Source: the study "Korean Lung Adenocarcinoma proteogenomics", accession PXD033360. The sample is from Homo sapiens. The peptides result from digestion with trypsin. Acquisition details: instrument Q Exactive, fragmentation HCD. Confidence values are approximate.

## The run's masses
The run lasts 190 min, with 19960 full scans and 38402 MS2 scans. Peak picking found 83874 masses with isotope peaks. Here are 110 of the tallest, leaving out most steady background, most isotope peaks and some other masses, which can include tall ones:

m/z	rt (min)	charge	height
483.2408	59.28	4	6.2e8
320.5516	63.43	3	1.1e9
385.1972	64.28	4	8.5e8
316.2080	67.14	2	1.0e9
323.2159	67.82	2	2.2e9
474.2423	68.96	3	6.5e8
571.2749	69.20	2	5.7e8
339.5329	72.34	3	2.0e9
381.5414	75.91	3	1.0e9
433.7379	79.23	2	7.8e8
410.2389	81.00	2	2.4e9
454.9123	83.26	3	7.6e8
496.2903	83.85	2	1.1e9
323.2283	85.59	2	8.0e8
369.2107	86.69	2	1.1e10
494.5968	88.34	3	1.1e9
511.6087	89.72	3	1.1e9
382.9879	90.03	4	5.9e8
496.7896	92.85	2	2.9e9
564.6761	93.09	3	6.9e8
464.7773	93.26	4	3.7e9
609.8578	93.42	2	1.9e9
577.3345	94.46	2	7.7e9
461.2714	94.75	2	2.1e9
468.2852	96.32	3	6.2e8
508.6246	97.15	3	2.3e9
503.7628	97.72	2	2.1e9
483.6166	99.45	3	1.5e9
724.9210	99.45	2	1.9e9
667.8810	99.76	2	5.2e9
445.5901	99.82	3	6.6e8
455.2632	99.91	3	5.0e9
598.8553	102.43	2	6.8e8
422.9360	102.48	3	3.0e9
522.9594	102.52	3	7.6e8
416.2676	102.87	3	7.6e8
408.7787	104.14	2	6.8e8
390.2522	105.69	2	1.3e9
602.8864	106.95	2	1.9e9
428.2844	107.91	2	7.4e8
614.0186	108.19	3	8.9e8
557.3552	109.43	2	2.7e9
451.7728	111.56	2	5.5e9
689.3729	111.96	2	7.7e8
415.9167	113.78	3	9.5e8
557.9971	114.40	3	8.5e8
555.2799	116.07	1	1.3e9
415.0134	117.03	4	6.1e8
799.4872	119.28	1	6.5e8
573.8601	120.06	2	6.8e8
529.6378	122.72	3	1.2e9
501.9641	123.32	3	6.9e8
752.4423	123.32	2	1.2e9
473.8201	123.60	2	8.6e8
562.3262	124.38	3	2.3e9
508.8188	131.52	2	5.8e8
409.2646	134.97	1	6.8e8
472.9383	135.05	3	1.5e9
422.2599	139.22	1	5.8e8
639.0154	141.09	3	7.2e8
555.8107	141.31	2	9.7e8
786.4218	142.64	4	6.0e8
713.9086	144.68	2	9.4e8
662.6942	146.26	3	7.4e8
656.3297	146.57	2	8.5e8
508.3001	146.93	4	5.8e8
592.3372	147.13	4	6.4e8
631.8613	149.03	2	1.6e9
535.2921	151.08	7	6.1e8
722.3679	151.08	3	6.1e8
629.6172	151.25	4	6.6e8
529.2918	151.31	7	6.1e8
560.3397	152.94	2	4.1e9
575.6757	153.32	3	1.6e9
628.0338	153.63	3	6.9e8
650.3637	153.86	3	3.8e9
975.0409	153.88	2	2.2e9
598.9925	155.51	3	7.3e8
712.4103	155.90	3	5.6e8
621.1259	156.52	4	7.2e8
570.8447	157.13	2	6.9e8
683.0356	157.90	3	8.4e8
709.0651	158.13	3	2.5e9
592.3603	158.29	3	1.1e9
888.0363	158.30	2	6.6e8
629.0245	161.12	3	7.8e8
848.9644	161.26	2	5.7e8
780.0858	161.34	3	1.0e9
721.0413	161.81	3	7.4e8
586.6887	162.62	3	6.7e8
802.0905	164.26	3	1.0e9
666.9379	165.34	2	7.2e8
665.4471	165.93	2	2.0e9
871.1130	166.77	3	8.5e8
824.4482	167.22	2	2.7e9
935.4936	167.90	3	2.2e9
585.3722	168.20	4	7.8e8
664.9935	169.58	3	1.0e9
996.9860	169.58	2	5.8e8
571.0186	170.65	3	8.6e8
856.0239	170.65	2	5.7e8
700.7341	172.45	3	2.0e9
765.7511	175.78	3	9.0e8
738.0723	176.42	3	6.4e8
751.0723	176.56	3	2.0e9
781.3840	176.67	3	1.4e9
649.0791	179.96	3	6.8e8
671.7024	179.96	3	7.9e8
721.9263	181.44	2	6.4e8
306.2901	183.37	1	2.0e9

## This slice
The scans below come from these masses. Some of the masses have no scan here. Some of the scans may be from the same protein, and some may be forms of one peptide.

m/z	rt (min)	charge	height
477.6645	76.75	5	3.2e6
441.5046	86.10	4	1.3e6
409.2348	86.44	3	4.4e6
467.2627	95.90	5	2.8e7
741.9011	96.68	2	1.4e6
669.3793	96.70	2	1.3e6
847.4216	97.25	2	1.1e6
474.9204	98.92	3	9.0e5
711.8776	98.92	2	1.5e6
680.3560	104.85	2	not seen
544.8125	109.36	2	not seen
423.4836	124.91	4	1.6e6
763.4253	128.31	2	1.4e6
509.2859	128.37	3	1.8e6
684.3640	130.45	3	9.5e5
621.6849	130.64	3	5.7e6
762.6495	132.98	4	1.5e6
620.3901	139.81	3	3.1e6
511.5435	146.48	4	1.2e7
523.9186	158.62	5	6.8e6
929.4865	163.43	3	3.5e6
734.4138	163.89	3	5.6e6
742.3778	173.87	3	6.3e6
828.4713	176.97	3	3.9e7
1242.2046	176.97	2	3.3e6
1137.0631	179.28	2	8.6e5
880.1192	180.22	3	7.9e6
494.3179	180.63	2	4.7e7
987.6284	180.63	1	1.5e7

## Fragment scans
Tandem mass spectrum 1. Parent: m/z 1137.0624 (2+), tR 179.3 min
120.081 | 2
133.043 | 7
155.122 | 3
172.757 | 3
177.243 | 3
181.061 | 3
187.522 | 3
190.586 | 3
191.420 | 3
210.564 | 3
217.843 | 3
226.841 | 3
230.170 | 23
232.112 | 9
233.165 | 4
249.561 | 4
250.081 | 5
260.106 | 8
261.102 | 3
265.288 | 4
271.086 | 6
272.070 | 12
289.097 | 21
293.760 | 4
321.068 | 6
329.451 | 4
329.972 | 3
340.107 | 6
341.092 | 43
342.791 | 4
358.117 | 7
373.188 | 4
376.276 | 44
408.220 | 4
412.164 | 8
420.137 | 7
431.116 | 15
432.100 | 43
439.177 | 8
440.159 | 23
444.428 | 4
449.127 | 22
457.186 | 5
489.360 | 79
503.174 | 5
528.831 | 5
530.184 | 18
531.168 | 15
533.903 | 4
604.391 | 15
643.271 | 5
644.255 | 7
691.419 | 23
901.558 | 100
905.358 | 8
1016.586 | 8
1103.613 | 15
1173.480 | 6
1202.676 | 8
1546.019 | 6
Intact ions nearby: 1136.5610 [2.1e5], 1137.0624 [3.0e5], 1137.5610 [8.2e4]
Explained peaks: no assignments
Hits: unidentified

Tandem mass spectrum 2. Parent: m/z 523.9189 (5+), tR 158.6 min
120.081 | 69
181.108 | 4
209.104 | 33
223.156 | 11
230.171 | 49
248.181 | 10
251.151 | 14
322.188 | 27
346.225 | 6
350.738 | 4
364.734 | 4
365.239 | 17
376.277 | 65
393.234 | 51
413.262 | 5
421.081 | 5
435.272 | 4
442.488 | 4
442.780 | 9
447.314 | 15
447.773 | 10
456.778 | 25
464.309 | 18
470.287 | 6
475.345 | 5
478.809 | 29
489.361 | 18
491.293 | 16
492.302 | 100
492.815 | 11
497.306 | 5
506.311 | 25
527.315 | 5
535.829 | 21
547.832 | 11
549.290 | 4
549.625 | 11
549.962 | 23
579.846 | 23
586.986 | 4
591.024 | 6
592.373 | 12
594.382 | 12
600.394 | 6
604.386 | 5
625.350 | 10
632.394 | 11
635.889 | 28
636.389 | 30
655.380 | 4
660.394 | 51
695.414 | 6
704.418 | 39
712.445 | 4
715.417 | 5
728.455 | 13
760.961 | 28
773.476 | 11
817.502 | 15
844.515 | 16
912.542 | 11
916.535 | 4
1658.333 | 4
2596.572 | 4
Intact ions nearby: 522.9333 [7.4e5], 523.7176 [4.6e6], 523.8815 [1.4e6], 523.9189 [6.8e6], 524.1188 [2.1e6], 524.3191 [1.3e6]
Explained peaks:
| m/z | ion |
|---|---|
| 376.277 | y1 +K[+229.1629] |
| 475.345 | y2 +V |
| 604.386 | y3 +E |
| 478.809 | y6^2 +PVR |
| 535.829 | y7^2 +N |
| 592.373 | y8^2 +L |
| 635.889 | y9^2 +S |
| 704.418 | y10^2 +H |
| 760.961 | y11^2 +I |
| 817.502 | y12^2 +L |
| 591.024 | y13^3 +H |
| 393.234 | b1 +[+229.1629]-Y |
| 492.302 | b2 +V |
| 660.394 | b4 +PA |
| 773.476 | b5 +I |
| 844.515 | b6 +A |
| 491.293 | b7^2 +H |
| 547.832 | b8^2 +L |
| 527.315 | y7-NH3^2 |
| 695.414 | y10-H2O^2 |
| 912.542 | y14-H2O^2 |
| 365.239 | a1 |
| 464.309 | a2 |
| 632.394 | a4 |
| 181.108 | int AH-CO |
| 209.104 | int AH |
| 223.156 | int HL-CO |
| 251.151 | int HL |
| 322.188 | int IAH |
| 435.272 | int IAHL |
| 230.171 | cleaved tag |
| 636.389 | y9^2 isotope |
Hits:
- [+229.1629]-YVPAIAHLIHSLNPVREVK[+229.1629] with an M+1 precursor (confidence 99%)
From: Probable serine carboxypeptidase CPVL (CPVL, Q9H3G5)

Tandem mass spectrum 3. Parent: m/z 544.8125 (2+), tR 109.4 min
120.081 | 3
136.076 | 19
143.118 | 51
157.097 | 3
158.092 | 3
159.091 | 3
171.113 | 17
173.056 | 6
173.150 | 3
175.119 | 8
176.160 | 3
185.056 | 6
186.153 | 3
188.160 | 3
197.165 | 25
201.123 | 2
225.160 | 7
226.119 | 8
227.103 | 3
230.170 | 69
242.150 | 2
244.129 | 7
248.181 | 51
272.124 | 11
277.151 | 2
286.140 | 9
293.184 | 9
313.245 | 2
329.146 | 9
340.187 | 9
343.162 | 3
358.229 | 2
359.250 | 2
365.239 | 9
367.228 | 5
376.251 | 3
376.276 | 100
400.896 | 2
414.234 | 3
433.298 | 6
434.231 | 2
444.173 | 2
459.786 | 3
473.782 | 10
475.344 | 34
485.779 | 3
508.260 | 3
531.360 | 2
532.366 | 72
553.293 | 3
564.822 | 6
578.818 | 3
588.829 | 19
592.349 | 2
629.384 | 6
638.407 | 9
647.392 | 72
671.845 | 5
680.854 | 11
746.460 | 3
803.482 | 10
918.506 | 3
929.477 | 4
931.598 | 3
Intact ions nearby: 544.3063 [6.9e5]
Explained peaks:
| m/z | ion |
|---|---|
| 376.276 | y1 +K[+229.1629] |
| 475.344 | y2 +V |
| 532.366 | y3 +G |
| 647.392 | y4 +D |
| 746.460 | y5 +V |
| 803.482 | y6 +G |
| 918.506 | y7 +D |
| 171.113 | b2 +GI |
| 286.140 | b3 +D |
| 343.162 | b4 +G |
| 359.250 | y1-NH3 |
| 629.384 | y4-H2O |
| 143.118 | a2 |
| 157.097 | int GV |
| 173.056 | int DG |
| 272.124 | int DGV |
| 329.146 | int GVDG |
| 230.170 | cleaved tag |
Hits:
- GIDGVDGVK[+229.1629] (confidence 99%)
From: Collagen alpha-1(VI) chain (COL6A1, P12109)

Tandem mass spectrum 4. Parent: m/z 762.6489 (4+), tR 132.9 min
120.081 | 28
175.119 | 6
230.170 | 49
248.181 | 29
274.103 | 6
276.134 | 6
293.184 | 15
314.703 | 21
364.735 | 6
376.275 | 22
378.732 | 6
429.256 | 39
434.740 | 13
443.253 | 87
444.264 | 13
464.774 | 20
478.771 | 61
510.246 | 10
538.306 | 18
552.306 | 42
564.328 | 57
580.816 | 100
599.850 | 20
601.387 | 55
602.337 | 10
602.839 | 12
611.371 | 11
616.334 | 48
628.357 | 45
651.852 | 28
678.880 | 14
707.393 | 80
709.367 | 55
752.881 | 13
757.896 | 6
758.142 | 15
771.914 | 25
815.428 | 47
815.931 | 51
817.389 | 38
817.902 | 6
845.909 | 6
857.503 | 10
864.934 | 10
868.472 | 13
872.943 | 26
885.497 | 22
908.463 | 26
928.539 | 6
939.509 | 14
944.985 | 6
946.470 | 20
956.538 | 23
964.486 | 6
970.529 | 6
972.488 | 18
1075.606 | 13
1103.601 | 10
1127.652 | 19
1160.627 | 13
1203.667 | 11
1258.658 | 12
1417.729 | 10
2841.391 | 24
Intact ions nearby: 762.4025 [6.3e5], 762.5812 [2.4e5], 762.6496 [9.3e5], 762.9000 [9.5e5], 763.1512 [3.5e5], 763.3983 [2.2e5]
Explained peaks:
| m/z | ion |
|---|---|
| 376.275 | y1 +K[+229.1629] |
| 601.387 | y3 +PQ |
| 1127.652 | y7 |
| 564.328 | y7^2 |
| 599.850 | y8^2 +A |
| 628.357 | y9^2 +G |
| 678.880 | y10^2 +T |
| 707.393 | y11^2 +G |
| 771.914 | y12^2 +E |
| 815.428 | y13^2 +S |
| 872.943 | y14^2 +D |
| 908.463 | y15^2 +A |
| 972.488 | y17^2 +GA |
| 314.703 | b3^2 +[+229.1629]-RLE |
| 378.732 | b4^2 +Q |
| 885.497 | b5 +E |
| 443.253 | b5^2 |
| 956.538 | b6 +A |
| 478.771 | b6^2 |
| 1103.601 | b7 +F |
| 552.306 | b7^2 |
| 1160.627 | b8 +G |
| 580.816 | b8^2 |
| 616.334 | b9^2 +A |
| 651.852 | b10^2 +A |
| 1417.729 | b11 +D |
| 709.367 | b11^2 |
| 752.881 | b12^2 +S |
| 845.909 | b14^2 +EG |
| 611.371 | b3-NH3 |
| 868.472 | b5-NH3 |
| 434.740 | b5-NH3^2 |
| 939.509 | b6-NH3 |
| 857.503 | a5 |
| 928.539 | a6 |
| 1075.606 | a7 |
| 757.896 | prec-H2O^4 |
| 758.142 | prec-NH3^4 |
| 274.103 | int ADS |
| 276.134 | int AFG |
| 120.081 | imm F |
| 230.170 | cleaved tag |
| 815.931 | y13^2 isotope |
Hits:
- [+229.1629]-RLEQEAFGAADSEGTGAPSWRPQK[+229.1629] with an M+1 precursor (confidence 99%)
From: Ras-interacting protein 1 (RASIP1, Q5U651)

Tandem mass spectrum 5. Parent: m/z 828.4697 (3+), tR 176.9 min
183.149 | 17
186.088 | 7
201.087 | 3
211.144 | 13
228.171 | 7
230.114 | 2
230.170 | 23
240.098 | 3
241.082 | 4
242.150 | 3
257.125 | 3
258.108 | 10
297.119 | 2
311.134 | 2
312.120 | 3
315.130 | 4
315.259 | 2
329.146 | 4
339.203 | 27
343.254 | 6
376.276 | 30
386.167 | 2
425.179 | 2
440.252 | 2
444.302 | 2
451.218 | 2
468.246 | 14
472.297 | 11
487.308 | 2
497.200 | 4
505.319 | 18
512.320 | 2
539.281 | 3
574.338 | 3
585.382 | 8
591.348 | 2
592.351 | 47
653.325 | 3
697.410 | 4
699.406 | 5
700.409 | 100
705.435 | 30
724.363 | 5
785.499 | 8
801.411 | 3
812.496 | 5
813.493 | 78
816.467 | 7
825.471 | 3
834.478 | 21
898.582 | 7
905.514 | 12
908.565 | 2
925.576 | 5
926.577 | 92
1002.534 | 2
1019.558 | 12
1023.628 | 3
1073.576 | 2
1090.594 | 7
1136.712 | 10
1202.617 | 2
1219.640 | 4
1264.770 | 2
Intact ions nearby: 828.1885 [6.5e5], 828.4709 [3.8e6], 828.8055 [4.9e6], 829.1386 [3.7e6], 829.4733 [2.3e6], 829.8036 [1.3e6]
Explained peaks:
| m/z | ion |
|---|---|
| 376.276 | y1 +K[+229.1629] |
| 505.319 | y2 +E |
| 592.351 | y3 +S |
| 705.435 | y4 +L |
| 834.478 | y5 +E |
| 905.514 | y6 +A |
| 1019.558 | y7 +N |
| 1090.594 | y8 +A |
| 1219.640 | y9 +E |
| 343.254 | b1 +[+229.1629]-L |
| 472.297 | b2 +E |
| 585.382 | b3 +L |
| 700.409 | b4 +D |
| 813.493 | b5 +I |
| 926.577 | b6 +L |
| 1023.628 | b7 +P |
| 1136.712 | b8 +L |
| 1264.770 | b9 +Q |
| 487.308 | y2-H2O |
| 574.338 | y3-H2O |
| 816.467 | y5-H2O |
| 1002.534 | y7-NH3 |
| 1073.576 | y8-NH3 |
| 1202.617 | y9-NH3 |
| 908.565 | b6-H2O |
| 315.259 | a1 |
| 444.302 | a2 |
| 785.499 | a5 |
| 898.582 | a6 |
| 183.149 | int LP-CO |
| 186.088 | int AN |
| 201.087 | int EA |
| 211.144 | int LP |
| 230.114 | int QE-CO |
| 240.098 | int QE-H2O |
| 242.150 | int LQ |
| 257.125 | int ANA |
| 258.108 | int QE |
| 297.119 | int EAN-H2O |
| 311.134 | int QEA-H2O |
| 315.130 | int EAN |
| 329.146 | int QEA |
| 339.203 | int PLQ |
| 386.167 | int EANA |
| 468.246 | int PLQE |
| 539.281 | int PLQEA |
| 653.325 | int PLQEAN |
| 230.170 | cleaved tag |
Hits:
- [+229.1629]-LELDILPLQEANAELSEK[+229.1629] (confidence 99%)
From: Nucleoprotein TPR (TPR, P12270)

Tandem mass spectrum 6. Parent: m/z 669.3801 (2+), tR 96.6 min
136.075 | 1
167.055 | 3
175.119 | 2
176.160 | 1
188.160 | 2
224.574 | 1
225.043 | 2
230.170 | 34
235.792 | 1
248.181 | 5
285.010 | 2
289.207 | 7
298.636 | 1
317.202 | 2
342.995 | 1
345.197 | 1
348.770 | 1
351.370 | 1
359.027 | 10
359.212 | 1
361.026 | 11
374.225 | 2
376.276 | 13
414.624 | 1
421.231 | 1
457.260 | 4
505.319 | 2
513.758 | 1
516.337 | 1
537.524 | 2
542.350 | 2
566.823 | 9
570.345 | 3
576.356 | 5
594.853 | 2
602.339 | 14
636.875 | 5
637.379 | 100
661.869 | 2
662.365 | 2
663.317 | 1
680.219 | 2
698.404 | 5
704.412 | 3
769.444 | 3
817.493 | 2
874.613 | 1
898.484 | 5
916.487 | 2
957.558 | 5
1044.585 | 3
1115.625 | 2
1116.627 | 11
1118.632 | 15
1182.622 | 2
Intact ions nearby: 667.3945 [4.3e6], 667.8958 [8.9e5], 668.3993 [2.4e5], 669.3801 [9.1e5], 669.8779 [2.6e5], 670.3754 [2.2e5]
Explained peaks:
| m/z | ion |
|---|---|
| 376.276 | y1 +K[+229.1629] |
| 505.319 | y2 +E |
| 576.356 | y3 +A |
| 704.412 | y4 +Q |
| 817.493 | y5 +L |
| 317.202 | b1 +[+229.1629]-S |
| 374.225 | b2 +G |
| 957.558 | y7-CH4SO |
| 457.260 | b3-CH4SO |
| 570.345 | b4-CH4SO |
| 698.404 | b5-CH4SO |
| 769.444 | b6-CH4SO |
| 898.484 | b7-CH4SO |
| 289.207 | a1 |
| 637.379 | prec-CH4SO^2 |
| 230.170 | cleaved tag |
Hits:
- [+229.1629]-SGM[+15.9949]LQAEK[+229.1629] (confidence 90%)
From: Nucleoprotein TPR (TPR, P12270)

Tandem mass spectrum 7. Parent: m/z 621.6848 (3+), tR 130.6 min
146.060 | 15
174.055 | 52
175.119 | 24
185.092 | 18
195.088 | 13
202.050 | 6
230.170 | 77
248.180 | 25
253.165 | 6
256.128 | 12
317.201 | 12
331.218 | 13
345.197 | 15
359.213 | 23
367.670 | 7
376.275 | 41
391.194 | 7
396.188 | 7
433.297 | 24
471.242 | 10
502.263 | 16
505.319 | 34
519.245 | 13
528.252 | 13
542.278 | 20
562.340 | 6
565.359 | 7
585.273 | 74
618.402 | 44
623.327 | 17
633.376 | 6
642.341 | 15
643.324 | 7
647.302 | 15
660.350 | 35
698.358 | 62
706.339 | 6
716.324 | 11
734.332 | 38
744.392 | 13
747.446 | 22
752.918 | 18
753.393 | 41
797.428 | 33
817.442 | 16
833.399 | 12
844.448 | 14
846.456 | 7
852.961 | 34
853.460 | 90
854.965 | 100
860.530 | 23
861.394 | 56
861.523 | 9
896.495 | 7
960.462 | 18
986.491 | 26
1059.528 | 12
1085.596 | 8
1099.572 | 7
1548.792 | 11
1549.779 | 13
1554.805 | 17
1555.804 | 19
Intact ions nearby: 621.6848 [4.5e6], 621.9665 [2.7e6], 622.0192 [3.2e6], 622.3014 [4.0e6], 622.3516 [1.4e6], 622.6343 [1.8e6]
Explained peaks:
| m/z | ion |
|---|---|
| 376.275 | y1 +K[+229.1629] |
| 505.319 | y2 +E |
| 253.165 | y2^2 |
| 618.402 | y3 +L |
| 747.446 | y4 +E |
| 860.530 | y5 +L |
| 565.359 | y7^2 +LR |
| 752.918 | y10^2 +C[+57.0215]QS |
| 359.213 | b1 +[+229.1629]-E |
| 519.245 | b2 +C[+57.0215] |
| 647.302 | b3 +Q |
| 734.332 | b4 +S |
| 502.263 | b6^2 +LR |
| 623.327 | b8^2 +LE |
| 744.392 | b10^2 +LE |
| 716.324 | b4-H2O |
| 986.491 | b6-NH3 |
| 1099.572 | b7-NH3 |
| 331.218 | a1 |
| 706.339 | a4 |
| 230.170 | cleaved tag |
Hits:
- [+229.1629]-EC[+57.0215]QSLRLELEK[+229.1629] (confidence 99%)
From: Nucleoprotein TPR (TPR, P12270)

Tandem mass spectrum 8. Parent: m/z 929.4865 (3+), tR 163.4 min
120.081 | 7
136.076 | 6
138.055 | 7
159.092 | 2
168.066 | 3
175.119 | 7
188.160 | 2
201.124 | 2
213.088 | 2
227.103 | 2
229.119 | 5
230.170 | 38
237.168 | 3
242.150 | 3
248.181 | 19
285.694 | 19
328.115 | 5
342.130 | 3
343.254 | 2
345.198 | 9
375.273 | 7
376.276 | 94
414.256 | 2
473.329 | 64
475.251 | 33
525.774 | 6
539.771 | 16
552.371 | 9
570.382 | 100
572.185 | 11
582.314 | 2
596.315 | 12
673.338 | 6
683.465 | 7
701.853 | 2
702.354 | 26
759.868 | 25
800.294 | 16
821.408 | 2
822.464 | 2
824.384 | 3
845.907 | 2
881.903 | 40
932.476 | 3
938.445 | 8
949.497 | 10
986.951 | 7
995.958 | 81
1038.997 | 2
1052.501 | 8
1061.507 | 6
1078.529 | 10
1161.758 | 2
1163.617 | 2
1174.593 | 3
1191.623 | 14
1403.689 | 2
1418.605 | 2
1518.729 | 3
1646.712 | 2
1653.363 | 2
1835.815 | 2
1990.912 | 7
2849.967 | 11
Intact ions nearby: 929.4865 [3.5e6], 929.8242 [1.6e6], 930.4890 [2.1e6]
Explained peaks:
| m/z | ion |
|---|---|
| 376.276 | y1 +K[+229.1629] |
| 473.329 | y2 +P |
| 237.168 | y2^2 |
| 570.382 | y3 +P |
| 285.694 | y3^2 |
| 683.465 | y4 +I |
| 345.198 | b1 +[+229.1629]-D |
| 949.497 | b6 |
| 475.251 | b6^2 |
| 1078.529 | b7 +E |
| 539.771 | b7^2 |
| 1191.623 | b8 +I |
| 596.315 | b8^2 |
| 1403.689 | b10 +PD |
| 702.354 | b10^2 |
| 1518.729 | b11 +D |
| 759.868 | b11^2 |
| 824.384 | b12^2 +E |
| 881.903 | b13^2 +D |
| 938.445 | b14^2 +L |
| 1990.912 | b15 +D |
| 995.958 | b15^2 |
| 1052.501 | b16^2 +L |
| 552.371 | y3-H2O |
| 932.476 | b6-NH3 |
| 1061.507 | b7-NH3 |
| 1174.593 | b8-NH3 |
| 986.951 | b15-H2O^2 |
| 201.124 | int LD-CO |
| 213.088 | int PD |
| 229.119 | int LD |
| 328.115 | int PDD |
| 572.185 | int PDDED |
| 136.076 | imm Y |
| 230.170 | cleaved tag |
Hits:
- [+229.1629]-DGYRLDEIPDDEDLDLIPPK[+229.1629] (confidence 99%)
From: Protein FAM219A (FAM219A, Q8IW50)

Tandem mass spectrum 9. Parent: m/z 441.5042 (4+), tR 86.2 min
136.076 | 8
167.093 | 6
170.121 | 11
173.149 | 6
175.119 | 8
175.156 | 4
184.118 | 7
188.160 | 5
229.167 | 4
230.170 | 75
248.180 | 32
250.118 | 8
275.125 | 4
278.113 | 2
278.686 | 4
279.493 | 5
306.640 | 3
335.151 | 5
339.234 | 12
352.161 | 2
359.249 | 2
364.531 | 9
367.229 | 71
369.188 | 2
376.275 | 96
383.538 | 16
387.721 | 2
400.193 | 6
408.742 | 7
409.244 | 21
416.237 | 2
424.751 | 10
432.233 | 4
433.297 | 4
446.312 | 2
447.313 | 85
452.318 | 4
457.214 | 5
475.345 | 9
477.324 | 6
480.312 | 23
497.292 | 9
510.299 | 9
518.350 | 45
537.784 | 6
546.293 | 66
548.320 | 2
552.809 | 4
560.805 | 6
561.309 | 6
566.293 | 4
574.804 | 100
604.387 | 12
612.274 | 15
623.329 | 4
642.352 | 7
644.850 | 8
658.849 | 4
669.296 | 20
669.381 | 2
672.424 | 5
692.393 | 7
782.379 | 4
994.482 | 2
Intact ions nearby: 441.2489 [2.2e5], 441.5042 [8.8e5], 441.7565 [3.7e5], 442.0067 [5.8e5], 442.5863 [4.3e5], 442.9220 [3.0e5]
Explained peaks:
| m/z | ion |
|---|---|
| 376.275 | y1 +K[+229.1629] |
| 447.313 | y2 +A |
| 518.350 | y3 +A |
| 672.424 | y5 +GP |
| 642.352 | y10^2 |
| 367.229 | b1 +[+229.1629]-H |
| 184.118 | b1^2 |
| 480.312 | b2 +L |
| 692.393 | b4 +PD |
| 424.751 | b5^2 +R |
| 546.293 | b7^2 +QD |
| 364.531 | b7^3 |
| 574.804 | b8^2 +G |
| 383.538 | b8^3 |
| 623.329 | b9^2 +P |
| 658.849 | b10^2 +A |
| 359.249 | y1-NH3 |
| 416.237 | b5-NH3^2 |
| 537.784 | b7-NH3^2 |
| 566.293 | b8-NH3^2 |
| 339.234 | a1 |
| 452.318 | a2 |
| 369.188 | int PDR |
| 400.193 | int DRQ |
| 457.214 | int RQDG |
| 612.274 | int PDRQD |
| 669.296 | int PDRQDG |
| 230.170 | cleaved tag |
Hits:
- [+229.1629]-HLPDRQDGPAAK[+229.1629] (confidence 99%)
From: G-patch domain and KOW motifs-containing protein (GPKOW, Q92917)

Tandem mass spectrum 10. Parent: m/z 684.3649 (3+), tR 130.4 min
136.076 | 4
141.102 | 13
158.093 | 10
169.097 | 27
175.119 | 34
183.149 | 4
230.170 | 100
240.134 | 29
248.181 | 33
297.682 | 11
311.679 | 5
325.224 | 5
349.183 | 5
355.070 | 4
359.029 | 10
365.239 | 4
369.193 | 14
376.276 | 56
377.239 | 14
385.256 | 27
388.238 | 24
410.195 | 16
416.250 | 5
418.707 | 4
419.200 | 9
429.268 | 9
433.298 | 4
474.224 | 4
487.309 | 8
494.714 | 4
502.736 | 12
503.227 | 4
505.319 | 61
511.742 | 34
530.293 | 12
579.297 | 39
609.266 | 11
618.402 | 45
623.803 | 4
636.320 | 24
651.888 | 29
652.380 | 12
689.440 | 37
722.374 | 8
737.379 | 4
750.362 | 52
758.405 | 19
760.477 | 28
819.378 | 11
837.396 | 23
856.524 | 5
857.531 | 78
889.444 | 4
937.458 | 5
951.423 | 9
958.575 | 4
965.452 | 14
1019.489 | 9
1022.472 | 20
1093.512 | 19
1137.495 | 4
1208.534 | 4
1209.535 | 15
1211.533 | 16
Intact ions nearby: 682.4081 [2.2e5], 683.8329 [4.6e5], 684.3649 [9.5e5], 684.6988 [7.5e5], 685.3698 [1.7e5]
Explained peaks:
| m/z | ion |
|---|---|
| 376.276 | y1 +K[+229.1629] |
| 505.319 | y2 +E |
| 618.402 | y3 +I |
| 689.440 | y4 +A |
| 760.477 | y5 +A |
| 857.531 | y6 +P |
| 429.268 | y6^2 |
| 958.575 | y7 +T |
| 377.239 | b1 +[+229.1629]-F |
| 579.297 | b3 +SD |
| 636.320 | b4 +G |
| 750.362 | b5 +N |
| 837.396 | b6 +S |
| 965.452 | b7 +Q |
| 1022.472 | b8 +G |
| 1093.512 | b9 +A |
| 487.309 | y2-H2O |
| 819.378 | b6-H2O |
| 937.458 | a7 |
| 141.102 | int PA-CO |
| 169.097 | int PA |
| 240.134 | int PAA |
| 230.170 | cleaved tag |
Hits:
- [+229.1629]-FSDGNSQGATPAAIEK[+229.1629] (confidence 99%)
From: Collagen alpha-1(VI) chain (COL6A1, P12109)

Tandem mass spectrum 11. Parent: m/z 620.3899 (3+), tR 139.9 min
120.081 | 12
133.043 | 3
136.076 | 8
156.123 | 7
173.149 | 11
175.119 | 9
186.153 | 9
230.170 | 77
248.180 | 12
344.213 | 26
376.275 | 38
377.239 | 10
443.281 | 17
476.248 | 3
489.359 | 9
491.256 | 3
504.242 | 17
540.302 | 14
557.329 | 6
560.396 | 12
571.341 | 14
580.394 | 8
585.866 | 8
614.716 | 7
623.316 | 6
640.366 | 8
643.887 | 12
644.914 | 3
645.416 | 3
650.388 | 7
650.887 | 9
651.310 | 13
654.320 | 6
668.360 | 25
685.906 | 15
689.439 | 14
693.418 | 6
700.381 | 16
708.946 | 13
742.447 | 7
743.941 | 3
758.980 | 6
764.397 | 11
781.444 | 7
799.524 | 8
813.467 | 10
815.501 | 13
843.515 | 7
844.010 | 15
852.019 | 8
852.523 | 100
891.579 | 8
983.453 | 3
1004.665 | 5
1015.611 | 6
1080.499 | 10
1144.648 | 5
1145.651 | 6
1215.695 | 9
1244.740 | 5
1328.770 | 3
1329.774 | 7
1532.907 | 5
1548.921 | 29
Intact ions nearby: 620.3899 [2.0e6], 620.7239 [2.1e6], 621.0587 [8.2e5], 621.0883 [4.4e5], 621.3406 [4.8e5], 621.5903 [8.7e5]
Explained peaks:
| m/z | ion |
|---|---|
| 376.275 | y1 +K[+229.1629] |
| 489.359 | y2 +I |
| 560.396 | y3 +A |
| 689.439 | y4 +E |
| 580.394 | y6^2 +LK[+229.1629] |
| 644.914 | y7^2 +E |
| 708.946 | y8^2 +Q |
| 344.213 | b1 +[+229.1629]-N |
| 443.281 | b2 +V |
| 571.341 | b3 +Q |
| 700.381 | b4 +E |
| 813.467 | b5 +L |
| 585.866 | b6^2 +K[+229.1629] |
| 650.388 | b7^2 +E |
| 685.906 | b8^2 +A |
| 742.447 | b9^2 +I |
| 614.716 | prec-NH3^3 |
| 230.170 | cleaved tag |
| 645.416 | y7^2 isotope |
| 650.887 | b7^2 isotope |
Hits:
- [+229.1629]-NVQELK[+229.1629]EAIK[+229.1629] (confidence 99%)
From: Collagen alpha-1(VI) chain (COL6A1, P12109)

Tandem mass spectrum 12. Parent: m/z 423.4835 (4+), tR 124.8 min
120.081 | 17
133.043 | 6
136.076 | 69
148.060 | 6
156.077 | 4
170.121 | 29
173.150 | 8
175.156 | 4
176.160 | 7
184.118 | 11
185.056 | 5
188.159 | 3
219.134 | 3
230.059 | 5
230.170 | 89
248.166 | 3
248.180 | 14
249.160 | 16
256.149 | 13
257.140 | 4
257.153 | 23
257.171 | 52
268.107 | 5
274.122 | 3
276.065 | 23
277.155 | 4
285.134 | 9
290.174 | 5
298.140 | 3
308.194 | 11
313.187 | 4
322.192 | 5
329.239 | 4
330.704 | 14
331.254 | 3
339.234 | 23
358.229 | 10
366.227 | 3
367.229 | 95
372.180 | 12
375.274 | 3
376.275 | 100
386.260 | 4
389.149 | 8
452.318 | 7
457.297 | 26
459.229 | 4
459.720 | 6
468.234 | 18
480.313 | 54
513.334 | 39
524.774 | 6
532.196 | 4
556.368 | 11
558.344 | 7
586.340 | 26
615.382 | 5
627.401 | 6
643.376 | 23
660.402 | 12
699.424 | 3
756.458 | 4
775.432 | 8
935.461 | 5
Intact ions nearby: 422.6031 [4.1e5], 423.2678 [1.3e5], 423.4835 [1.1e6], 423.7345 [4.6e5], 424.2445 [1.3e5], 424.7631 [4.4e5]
Explained peaks:
| m/z | ion |
|---|---|
| 376.275 | y1 +K[+229.1629] |
| 513.334 | y2 +H |
| 257.171 | y2^2 |
| 660.402 | y3 +F |
| 330.704 | y3^2 |
| 775.432 | y4 +D |
| 935.461 | y5 +C[+57.0215] |
| 468.234 | y5^2 |
| 524.774 | y6^2 +I |
| 367.229 | b1 +[+229.1629]-H |
| 184.118 | b1^2 |
| 480.313 | b2 +L |
| 643.376 | b3 +Y |
| 322.192 | b3^2 |
| 756.458 | b4 +I |
| 459.229 | y5-H2O^2 |
| 459.720 | y5-NH3^2 |
| 313.187 | b3-H2O^2 |
| 339.234 | a1 |
| 452.318 | a2 |
| 615.382 | a3 |
| 249.160 | int LY-CO |
| 257.140 | int FH-CO |
| 274.122 | int IC[+57.0215] |
| 276.065 | int C[+57.0215]D |
| 277.155 | int LY |
| 285.134 | int FH |
| 389.149 | int IC[+57.0215]D |
| 120.081 | imm F |
| 133.043 | imm C(cam) |
| 136.076 | imm Y |
| 230.170 | cleaved tag |
Hits:
- [+229.1629]-HLYIC[+57.0215]DFHK[+229.1629] (confidence 99%)
From: Histone deacetylase complex subunit SAP30L (SAP30L, Q9HAJ7)

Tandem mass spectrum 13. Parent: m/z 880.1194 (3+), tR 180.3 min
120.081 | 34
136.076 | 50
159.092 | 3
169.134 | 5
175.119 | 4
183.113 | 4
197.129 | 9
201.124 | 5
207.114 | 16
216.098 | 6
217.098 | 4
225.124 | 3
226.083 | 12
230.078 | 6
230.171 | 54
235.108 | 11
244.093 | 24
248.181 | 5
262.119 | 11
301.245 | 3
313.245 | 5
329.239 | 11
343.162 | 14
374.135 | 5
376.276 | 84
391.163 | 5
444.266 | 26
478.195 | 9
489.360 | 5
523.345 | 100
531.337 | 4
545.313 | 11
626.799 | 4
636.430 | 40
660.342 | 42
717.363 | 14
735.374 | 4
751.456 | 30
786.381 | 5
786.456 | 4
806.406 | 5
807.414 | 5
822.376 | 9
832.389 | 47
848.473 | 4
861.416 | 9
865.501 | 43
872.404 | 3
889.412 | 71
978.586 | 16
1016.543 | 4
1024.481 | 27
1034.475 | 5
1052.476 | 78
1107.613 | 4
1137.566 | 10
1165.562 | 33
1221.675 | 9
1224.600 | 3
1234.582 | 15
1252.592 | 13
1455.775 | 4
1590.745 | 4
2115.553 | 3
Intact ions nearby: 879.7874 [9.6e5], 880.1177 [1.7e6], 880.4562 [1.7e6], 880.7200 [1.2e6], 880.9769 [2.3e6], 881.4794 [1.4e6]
Explained peaks: no assignments
Hits: unidentified

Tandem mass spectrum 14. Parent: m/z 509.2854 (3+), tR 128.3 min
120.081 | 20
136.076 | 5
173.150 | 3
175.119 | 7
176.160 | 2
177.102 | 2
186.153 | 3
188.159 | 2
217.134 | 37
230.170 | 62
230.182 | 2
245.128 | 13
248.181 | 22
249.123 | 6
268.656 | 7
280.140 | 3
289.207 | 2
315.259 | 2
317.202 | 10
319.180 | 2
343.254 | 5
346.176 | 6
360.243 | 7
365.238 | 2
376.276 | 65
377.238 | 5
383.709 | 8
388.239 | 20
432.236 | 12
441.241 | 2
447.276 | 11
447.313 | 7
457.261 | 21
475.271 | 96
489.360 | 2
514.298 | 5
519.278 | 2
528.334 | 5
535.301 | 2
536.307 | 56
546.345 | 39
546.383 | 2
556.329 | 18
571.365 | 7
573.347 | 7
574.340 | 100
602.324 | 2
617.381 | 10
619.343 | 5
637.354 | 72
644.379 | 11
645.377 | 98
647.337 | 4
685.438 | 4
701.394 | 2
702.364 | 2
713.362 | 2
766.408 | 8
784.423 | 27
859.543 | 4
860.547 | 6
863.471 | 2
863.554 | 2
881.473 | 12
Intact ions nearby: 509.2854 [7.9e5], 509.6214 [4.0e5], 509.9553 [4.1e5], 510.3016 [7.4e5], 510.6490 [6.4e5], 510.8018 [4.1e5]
Explained peaks:
| m/z | ion |
|---|---|
| 376.276 | y1 +K[+229.1629] |
| 536.307 | y2 +C[+57.0215] |
| 268.656 | y2^2 |
| 637.354 | y3 +T |
| 319.180 | y3^2 |
| 784.423 | y4 +F |
| 881.473 | y5 +P |
| 441.241 | y5^2 |
| 317.202 | b1 +[+229.1629]-S |
| 388.239 | b2 +A |
| 475.271 | b3 +S |
| 574.340 | b4 +V |
| 645.377 | b5 +A |
| 519.278 | y2-NH3 |
| 619.343 | y3-H2O |
| 766.408 | y4-H2O |
| 383.709 | y4-H2O^2 |
| 863.471 | y5-H2O |
| 432.236 | y5-H2O^2 |
| 457.261 | b3-H2O |
| 556.329 | b4-H2O |
| 289.207 | a1 |
| 360.243 | a2 |
| 447.276 | a3 |
| 546.345 | a4 |
| 617.381 | a5 |
| 217.134 | int PF-CO |
| 245.128 | int PF |
| 249.123 | int FT |
| 346.176 | int PFT |
| 120.081 | imm F |
| 230.170 | cleaved tag |
Hits:
- [+229.1629]-SASVAPFTC[+57.0215]K[+229.1629] (confidence 99%)
From: Nuclear pore complex protein Nup153 (NUP153, P49790)

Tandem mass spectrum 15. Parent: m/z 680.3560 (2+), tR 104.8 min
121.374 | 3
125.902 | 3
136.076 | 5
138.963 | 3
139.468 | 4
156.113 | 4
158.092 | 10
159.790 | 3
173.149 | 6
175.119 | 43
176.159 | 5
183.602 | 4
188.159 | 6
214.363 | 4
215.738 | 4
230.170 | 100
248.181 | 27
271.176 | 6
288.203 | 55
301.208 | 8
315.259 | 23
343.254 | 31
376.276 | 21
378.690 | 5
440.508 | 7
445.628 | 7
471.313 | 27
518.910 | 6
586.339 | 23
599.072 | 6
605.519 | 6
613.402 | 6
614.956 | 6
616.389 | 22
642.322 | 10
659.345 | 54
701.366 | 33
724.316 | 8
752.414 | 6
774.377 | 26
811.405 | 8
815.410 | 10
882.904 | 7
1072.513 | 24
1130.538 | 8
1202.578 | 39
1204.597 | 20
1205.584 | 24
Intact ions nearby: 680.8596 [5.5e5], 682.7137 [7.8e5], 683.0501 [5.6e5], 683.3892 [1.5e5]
Explained peaks:
| m/z | ion |
|---|---|
| 175.119 | y1 +R |
| 288.203 | y2 +L |
| 659.345 | y5 +NQE |
| 774.377 | y6 +D |
| 343.254 | b1 +[+229.1629]-L |
| 471.313 | b2 +Q |
| 586.339 | b3 +D |
| 701.366 | b4 +D |
| 815.410 | b5 +N |
| 1072.513 | b7 +QE |
| 158.092 | y1-NH3 |
| 271.176 | y2-NH3 |
| 642.322 | y5-NH3 |
| 315.259 | a1 |
| 230.170 | cleaved tag |
Hits:
- [+229.1629]-LQDDNQELR (confidence 99%)
From: Coiled-coil domain-containing protein 85C (CCDC85C, A6NKD9)

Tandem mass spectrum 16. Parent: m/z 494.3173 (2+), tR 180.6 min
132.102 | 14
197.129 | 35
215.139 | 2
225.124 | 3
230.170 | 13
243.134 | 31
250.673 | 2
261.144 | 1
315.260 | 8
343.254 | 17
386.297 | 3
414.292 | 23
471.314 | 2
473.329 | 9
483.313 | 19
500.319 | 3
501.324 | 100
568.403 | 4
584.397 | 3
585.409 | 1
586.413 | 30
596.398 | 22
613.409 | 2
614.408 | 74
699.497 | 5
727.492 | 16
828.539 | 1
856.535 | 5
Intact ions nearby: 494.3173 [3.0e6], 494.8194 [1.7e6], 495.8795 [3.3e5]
Explained peaks:
| m/z | ion |
|---|---|
| 132.102 | y1 +I |
| 261.144 | y2 +E |
| 343.254 | b1 +[+229.1629]-L |
| 414.292 | b2 +A |
| 501.324 | b3 +S |
| 614.408 | b4 +L |
| 727.492 | b5 +I |
| 856.535 | b6 +E |
| 243.134 | y2-H2O |
| 483.313 | b3-H2O |
| 596.398 | b4-H2O |
| 315.260 | a1 |
| 386.297 | a2 |
| 473.329 | a3 |
| 586.413 | a4 |
| 699.497 | a5 |
| 828.539 | a6 |
| 230.170 | cleaved tag |
Hits:
- [+229.1629]-LASLIEI (confidence 85%)
- [+229.1629]-LASLLEL (confidence 10%)
The sequence fits with Ile and with Leu.
From: Fibromodulin (FMOD, Q06828) (or a close relative)

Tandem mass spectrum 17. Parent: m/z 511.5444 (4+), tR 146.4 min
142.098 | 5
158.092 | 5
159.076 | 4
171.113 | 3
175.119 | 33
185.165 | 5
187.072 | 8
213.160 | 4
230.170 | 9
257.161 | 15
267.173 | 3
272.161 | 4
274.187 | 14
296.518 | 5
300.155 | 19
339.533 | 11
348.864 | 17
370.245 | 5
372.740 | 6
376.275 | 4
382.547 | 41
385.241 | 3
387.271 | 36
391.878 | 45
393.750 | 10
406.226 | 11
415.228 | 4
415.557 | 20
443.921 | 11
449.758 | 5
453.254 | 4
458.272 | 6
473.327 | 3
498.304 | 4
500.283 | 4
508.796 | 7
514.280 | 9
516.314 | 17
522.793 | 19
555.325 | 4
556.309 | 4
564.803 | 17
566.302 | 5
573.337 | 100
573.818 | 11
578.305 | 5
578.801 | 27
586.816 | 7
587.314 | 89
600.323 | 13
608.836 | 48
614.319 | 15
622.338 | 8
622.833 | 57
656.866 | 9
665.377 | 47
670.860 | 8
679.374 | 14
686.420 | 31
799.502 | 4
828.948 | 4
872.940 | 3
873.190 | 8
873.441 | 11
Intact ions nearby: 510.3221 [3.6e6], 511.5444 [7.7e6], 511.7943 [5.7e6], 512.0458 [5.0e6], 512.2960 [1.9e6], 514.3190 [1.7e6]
Explained peaks:
| m/z | ion |
|---|---|
| 175.119 | y1 +R |
| 274.187 | y2 +V |
| 387.271 | y3 +I |
| 516.314 | y4 +E |
| 573.337 | y5 +G |
| 686.420 | y6 +L |
| 799.502 | y7 +L |
| 556.309 | y14^3 |
| 267.173 | b2^2 +[+229.1629]-FR |
| 393.750 | b4^2 +PR |
| 458.272 | b5^2 +E |
| 522.793 | b6^2 +E |
| 348.864 | b6^3 |
| 587.314 | b7^2 +E |
| 391.878 | b7^3 |
| 622.833 | b8^2 +A |
| 415.557 | b8^3 |
| 679.374 | b9^2 +L |
| 453.254 | b9^3 |
| 828.948 | b12^2 +LGE |
| 158.092 | y1-NH3 |
| 257.161 | y2-NH3 |
| 370.245 | y3-NH3 |
| 498.304 | y4-H2O |
| 555.325 | y5-H2O |
| 385.241 | b4-NH3^2 |
| 449.758 | b5-NH3^2 |
| 514.280 | b6-NH3^2 |
| 578.305 | b7-H2O^2 |
| 578.801 | b7-NH3^2 |
| 614.319 | b8-NH3^2 |
| 670.860 | b9-NH3^2 |
| 159.076 | int GE-CO |
| 171.113 | int LG |
| 185.165 | int IV-CO |
| 187.072 | int GE |
| 213.160 | int IV |
| 300.155 | int LGE |
| 230.170 | cleaved tag |
Hits:
- [+229.1629]-FRPREEEALLGEIVR (confidence 99%)
From: Ras-interacting protein 1 (RASIP1, Q5U651)

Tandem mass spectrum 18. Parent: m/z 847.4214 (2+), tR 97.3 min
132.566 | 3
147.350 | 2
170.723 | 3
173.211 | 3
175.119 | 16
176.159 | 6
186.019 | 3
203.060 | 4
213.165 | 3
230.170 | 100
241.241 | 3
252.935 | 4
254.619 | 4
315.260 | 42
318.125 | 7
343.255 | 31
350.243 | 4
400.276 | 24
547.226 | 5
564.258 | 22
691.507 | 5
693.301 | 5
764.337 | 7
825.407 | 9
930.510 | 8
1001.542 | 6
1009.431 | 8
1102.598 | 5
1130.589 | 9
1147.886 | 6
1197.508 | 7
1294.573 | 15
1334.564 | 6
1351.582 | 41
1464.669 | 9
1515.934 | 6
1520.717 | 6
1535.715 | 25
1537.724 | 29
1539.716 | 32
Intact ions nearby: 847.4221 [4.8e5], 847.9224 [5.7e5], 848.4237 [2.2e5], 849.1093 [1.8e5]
Explained peaks:
| m/z | ion |
|---|---|
| 175.119 | y1 +R |
| 564.258 | y4 +TQC[+57.0215] |
| 693.301 | y5 +E |
| 764.337 | y6 +A |
| 1009.431 | y9 +GST |
| 1197.508 | y11 +ST |
| 1294.573 | y12 +P |
| 1351.582 | y13 +G |
| 343.255 | b1 +[+229.1629]-L |
| 400.276 | b2 +G |
| 930.510 | b8 |
| 1001.542 | b9 +A |
| 1130.589 | b10 +E |
| 318.125 | y2-NH3 |
| 547.226 | y4-NH3 |
| 1334.564 | y13-NH3 |
| 315.260 | a1 |
| 1102.598 | a10 |
| 230.170 | cleaved tag |
Hits:
- [+229.1629]-LGPSTGSTAETQC[+57.0215]R (confidence 99%)
From: Zinc finger CCCH domain-containing protein 13 (ZC3H13, Q5T200)

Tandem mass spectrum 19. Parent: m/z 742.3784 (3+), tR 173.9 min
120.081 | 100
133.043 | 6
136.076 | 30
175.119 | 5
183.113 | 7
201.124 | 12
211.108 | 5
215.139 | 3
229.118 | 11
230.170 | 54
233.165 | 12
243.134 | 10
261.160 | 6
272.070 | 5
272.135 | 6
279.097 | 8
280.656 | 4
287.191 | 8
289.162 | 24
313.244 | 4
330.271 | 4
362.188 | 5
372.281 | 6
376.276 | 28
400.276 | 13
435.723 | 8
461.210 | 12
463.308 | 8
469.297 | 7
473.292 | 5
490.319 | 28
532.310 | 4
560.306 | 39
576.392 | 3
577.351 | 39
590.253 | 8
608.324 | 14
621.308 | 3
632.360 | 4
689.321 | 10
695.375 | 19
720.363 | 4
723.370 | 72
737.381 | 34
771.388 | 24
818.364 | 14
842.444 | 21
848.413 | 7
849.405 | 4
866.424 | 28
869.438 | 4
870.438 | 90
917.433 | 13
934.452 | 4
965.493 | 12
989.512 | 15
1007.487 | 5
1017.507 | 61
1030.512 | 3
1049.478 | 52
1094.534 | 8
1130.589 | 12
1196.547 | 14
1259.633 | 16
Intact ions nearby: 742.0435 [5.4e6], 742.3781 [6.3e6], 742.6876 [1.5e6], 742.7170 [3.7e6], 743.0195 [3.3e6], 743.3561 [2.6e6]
Explained peaks:
| m/z | ion |
|---|---|
| 376.276 | y1 +K[+229.1629] |
| 490.319 | y2 +N |
| 577.351 | y3 +S |
| 737.381 | y4 +C[+57.0215] |
| 866.424 | y5 +E |
| 965.493 | y6 +V |
| 1094.534 | y7 +E |
| 287.191 | b1 +[+229.1629]-G |
| 400.276 | b2 +I |
| 560.306 | b3 +C[+57.0215] |
| 723.370 | b4 +Y |
| 870.438 | b5 +F |
| 1017.507 | b6 +F |
| 1130.589 | b7 +I |
| 1259.633 | b8 +E |
| 473.292 | y2-NH3 |
| 848.413 | y5-H2O |
| 849.405 | y5-NH3 |
| 372.281 | a2 |
| 532.310 | a3 |
| 695.375 | a4 |
| 842.444 | a5 |
| 989.512 | a6 |
| 201.124 | int EV-CO |
| 211.108 | int EV-H2O |
| 215.139 | int IE-CO |
| 229.118 | int EV |
| 233.165 | int FI-CO |
| 243.134 | int IE |
| 261.160 | int FI |
| 120.081 | imm F |
| 133.043 | imm C(cam) |
| 136.076 | imm Y |
| 230.170 | cleaved tag |
Hits:
- [+229.1629]-GIC[+57.0215]YFFIEVEC[+57.0215]SNK[+229.1629] with an M+1 precursor (confidence 99%)
From: Cytosolic non-specific dipeptidase (CNDP2, Q96KP4)

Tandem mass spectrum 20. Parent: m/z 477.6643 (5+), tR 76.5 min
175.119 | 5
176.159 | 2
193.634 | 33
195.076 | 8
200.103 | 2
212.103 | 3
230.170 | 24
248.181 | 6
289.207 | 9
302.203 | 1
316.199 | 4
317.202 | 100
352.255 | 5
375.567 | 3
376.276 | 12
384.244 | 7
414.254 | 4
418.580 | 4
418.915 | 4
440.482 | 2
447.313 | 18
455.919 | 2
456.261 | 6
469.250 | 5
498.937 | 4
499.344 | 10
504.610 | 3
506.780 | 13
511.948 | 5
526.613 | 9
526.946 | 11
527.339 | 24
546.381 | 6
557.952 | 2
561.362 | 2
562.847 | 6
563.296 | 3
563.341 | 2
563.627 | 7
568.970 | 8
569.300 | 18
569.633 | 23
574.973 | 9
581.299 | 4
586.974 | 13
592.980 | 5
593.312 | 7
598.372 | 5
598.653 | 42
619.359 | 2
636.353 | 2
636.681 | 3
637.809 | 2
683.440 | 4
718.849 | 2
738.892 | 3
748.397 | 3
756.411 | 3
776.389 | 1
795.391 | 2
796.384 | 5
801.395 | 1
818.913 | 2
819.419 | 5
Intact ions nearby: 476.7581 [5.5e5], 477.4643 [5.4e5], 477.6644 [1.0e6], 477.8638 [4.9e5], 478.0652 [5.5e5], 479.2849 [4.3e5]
Explained peaks:
| m/z | ion |
|---|---|
| 376.276 | y1 +K[+229.1629] |
| 447.313 | y2 +A |
| 546.381 | y3 +V |
| 683.440 | y4 +H |
| 562.847 | y7^2 +RRE |
| 375.567 | y7^3 |
| 418.580 | y8^3 +E |
| 756.411 | y10^2 +EE |
| 504.610 | y10^3 |
| 317.202 | b1 +[+229.1629]-S |
| 414.254 | b2 +P |
| 527.339 | b3 +L |
| 598.372 | b4 +A |
| 289.207 | a1 |
| 499.344 | a3 |
| 230.170 | cleaved tag |
| 418.915 | y8^3 isotope |
Hits:
- [+229.1629]-SPLAQM[+15.9949]EEERREHVAK[+229.1629] (confidence 90%)
From: Septin-7 (SEPTIN7, Q16181)

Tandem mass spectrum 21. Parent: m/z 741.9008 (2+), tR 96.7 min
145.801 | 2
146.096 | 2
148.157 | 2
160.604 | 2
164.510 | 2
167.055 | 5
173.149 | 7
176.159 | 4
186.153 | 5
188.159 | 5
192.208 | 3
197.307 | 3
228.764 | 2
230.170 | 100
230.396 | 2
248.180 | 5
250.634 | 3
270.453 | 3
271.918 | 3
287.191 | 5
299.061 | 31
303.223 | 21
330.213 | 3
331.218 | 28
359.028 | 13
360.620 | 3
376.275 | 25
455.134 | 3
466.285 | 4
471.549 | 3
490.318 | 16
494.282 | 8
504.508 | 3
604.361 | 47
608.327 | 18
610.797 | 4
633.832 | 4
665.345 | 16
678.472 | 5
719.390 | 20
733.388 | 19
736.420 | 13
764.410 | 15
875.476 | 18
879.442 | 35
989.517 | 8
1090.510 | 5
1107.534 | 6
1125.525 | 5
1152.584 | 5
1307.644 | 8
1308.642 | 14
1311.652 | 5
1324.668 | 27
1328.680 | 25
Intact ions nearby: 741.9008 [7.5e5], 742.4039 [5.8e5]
Explained peaks:
| m/z | ion |
|---|---|
| 376.275 | y1 +K[+229.1629] |
| 490.318 | y2 +N |
| 604.361 | y3 +N |
| 719.390 | y4 +D |
| 875.476 | y6 +GV |
| 989.517 | y7 +N |
| 1152.584 | y8 +Y |
| 331.218 | b1 +[+229.1629]-T |
| 494.282 | b2 +Y |
| 608.327 | b3 +N |
| 665.345 | b4 +G |
| 764.410 | b5 +V |
| 879.442 | b6 +D |
| 1107.534 | b8 +NN |
| 1090.510 | b8-NH3 |
| 303.223 | a1 |
| 466.285 | a2 |
| 736.420 | a5 |
| 733.388 | prec-NH3^2 |
| 230.170 | cleaved tag |
Hits:
- [+229.1629]-TYNGVDNNK[+229.1629] (confidence 99%)
From: Septin-7 (SEPTIN7, Q16181)

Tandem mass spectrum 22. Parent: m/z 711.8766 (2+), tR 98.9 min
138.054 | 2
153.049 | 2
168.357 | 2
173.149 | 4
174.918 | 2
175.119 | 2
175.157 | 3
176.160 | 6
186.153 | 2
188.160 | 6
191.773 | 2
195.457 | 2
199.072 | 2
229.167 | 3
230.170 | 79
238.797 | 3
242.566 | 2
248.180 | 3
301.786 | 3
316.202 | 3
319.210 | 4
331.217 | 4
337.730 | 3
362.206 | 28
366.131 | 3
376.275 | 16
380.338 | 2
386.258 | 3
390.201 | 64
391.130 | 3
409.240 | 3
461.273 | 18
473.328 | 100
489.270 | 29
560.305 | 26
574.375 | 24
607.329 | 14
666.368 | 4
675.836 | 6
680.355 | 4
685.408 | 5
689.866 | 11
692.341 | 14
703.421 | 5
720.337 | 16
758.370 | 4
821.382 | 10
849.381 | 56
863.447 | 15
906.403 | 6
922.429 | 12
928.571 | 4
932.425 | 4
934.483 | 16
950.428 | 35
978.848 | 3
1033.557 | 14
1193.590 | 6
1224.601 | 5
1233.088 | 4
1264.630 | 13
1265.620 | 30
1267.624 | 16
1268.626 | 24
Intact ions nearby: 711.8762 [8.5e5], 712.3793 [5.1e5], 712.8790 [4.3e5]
Explained peaks:
| m/z | ion |
|---|---|
| 376.275 | y1 +K[+229.1629] |
| 473.328 | y2 +P |
| 574.375 | y3 +T |
| 703.421 | y4 +E |
| 863.447 | y5 +C[+57.0215] |
| 934.483 | y6 +A |
| 1033.557 | y7 +V |
| 390.201 | b1 +[+229.1629]-C[+57.0215] |
| 489.270 | b2 +V |
| 560.305 | b3 +A |
| 720.337 | b4 +C[+57.0215] |
| 849.381 | b5 +E |
| 950.428 | b6 +T |
| 685.408 | y4-H2O |
| 932.425 | b6-H2O |
| 362.206 | a1 |
| 461.273 | a2 |
| 692.341 | a4 |
| 821.382 | a5 |
| 922.429 | a6 |
| 391.130 | int C[+57.0215]ET |
| 230.170 | cleaved tag |
Hits:
- [+229.1629]-C[+57.0215]VAC[+57.0215]ETPK[+229.1629] (confidence 99%)
From: Nuclear pore complex protein Nup153 (NUP153, P49790)

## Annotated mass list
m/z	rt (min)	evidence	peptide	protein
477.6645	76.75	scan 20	[+229.1629]-SPLAQM[+15.9949]EEERREHVAK[+229.1629]	SEPTIN7
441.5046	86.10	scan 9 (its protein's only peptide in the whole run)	[+229.1629]-HLPDRQDGPAAK[+229.1629]	GPKOW (rests on one peptide)
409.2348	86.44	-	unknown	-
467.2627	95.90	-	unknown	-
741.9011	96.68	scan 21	[+229.1629]-TYNGVDNNK[+229.1629]	SEPTIN7
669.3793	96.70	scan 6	[+229.1629]-SGM[+15.9949]LQAEK[+229.1629]	TPR
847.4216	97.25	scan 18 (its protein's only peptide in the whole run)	[+229.1629]-LGPSTGSTAETQC[+57.0215]R	ZC3H13 (rests on one peptide)
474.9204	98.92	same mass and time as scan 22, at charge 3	[+229.1629]-C[+57.0215]VAC[+57.0215]ETPK[+229.1629]	NUP153
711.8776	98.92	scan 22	[+229.1629]-C[+57.0215]VAC[+57.0215]ETPK[+229.1629]	NUP153
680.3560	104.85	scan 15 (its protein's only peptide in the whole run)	[+229.1629]-LQDDNQELR	CCDC85C (rests on one peptide)
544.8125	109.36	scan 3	GIDGVDGVK[+229.1629]	COL6A1
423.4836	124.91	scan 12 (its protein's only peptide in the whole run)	[+229.1629]-HLYIC[+57.0215]DFHK[+229.1629]	SAP30L (rests on one peptide)
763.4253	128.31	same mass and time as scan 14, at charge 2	[+229.1629]-SASVAPFTC[+57.0215]K[+229.1629]	NUP153
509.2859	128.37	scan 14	[+229.1629]-SASVAPFTC[+57.0215]K[+229.1629]	NUP153
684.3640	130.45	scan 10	[+229.1629]-FSDGNSQGATPAAIEK[+229.1629]	COL6A1
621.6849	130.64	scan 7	[+229.1629]-EC[+57.0215]QSLRLELEK[+229.1629]	TPR
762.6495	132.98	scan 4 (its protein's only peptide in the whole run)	[+229.1629]-RLEQEAFGAADSEGTGAPSWRPQK[+229.1629] with an M+1 precursor	RASIP1 (rests on one peptide)
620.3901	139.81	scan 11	[+229.1629]-NVQELK[+229.1629]EAIK[+229.1629]	COL6A1
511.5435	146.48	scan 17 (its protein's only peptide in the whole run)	[+229.1629]-FRPREEEALLGEIVR	RASIP1 (rests on one peptide)
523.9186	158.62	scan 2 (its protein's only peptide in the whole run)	[+229.1629]-YVPAIAHLIHSLNPVREVK[+229.1629] with an M+1 precursor	CPVL (rests on one peptide)
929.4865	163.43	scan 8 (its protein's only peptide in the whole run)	[+229.1629]-DGYRLDEIPDDEDLDLIPPK[+229.1629]	FAM219A (rests on one peptide)
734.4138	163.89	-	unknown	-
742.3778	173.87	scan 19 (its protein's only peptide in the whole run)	[+229.1629]-GIC[+57.0215]YFFIEVEC[+57.0215]SNK[+229.1629] with an M+1 precursor	CNDP2 (rests on one peptide)
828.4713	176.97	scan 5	[+229.1629]-LELDILPLQEANAELSEK[+229.1629]	TPR
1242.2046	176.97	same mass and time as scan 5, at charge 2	[+229.1629]-LELDILPLQEANAELSEK[+229.1629]	TPR
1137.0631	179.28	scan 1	unknown	-
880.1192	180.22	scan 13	unknown	-
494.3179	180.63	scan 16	[+229.1629]-LASLIEI	FMOD (or a close relative)
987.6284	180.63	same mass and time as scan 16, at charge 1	[+229.1629]-LASLIEI	FMOD (or a close relative)

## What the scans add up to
- Scans 3, 10 and 11: 3 peptides of Collagen alpha-1(VI) chain (COL6A1, P12109). These scans cover residues 326-334, 683-692 and 942-957 of its 1028 residues.
- Scans 4 and 17: 2 peptides of Ras-interacting protein 1 (RASIP1, Q5U651). These scans cover residues 262-285 and 547-561 of its 963 residues.
- Scans 5, 6 and 7: 3 peptides of Nucleoprotein TPR (TPR, P12270). These scans cover residues 74-84 and 1300-1325 of its 2363 residues.
- Scans 14 and 22: 2 peptides of Nuclear pore complex protein Nup153 (NUP153, P49790). These scans cover residues 742-749 and 1057-1066 of its 1475 residues.
- Scans 20 and 21: 2 peptides of Septin-7 (SEPTIN7, Q16181). These scans cover residues 318-326 and 334-349 of its 437 residues.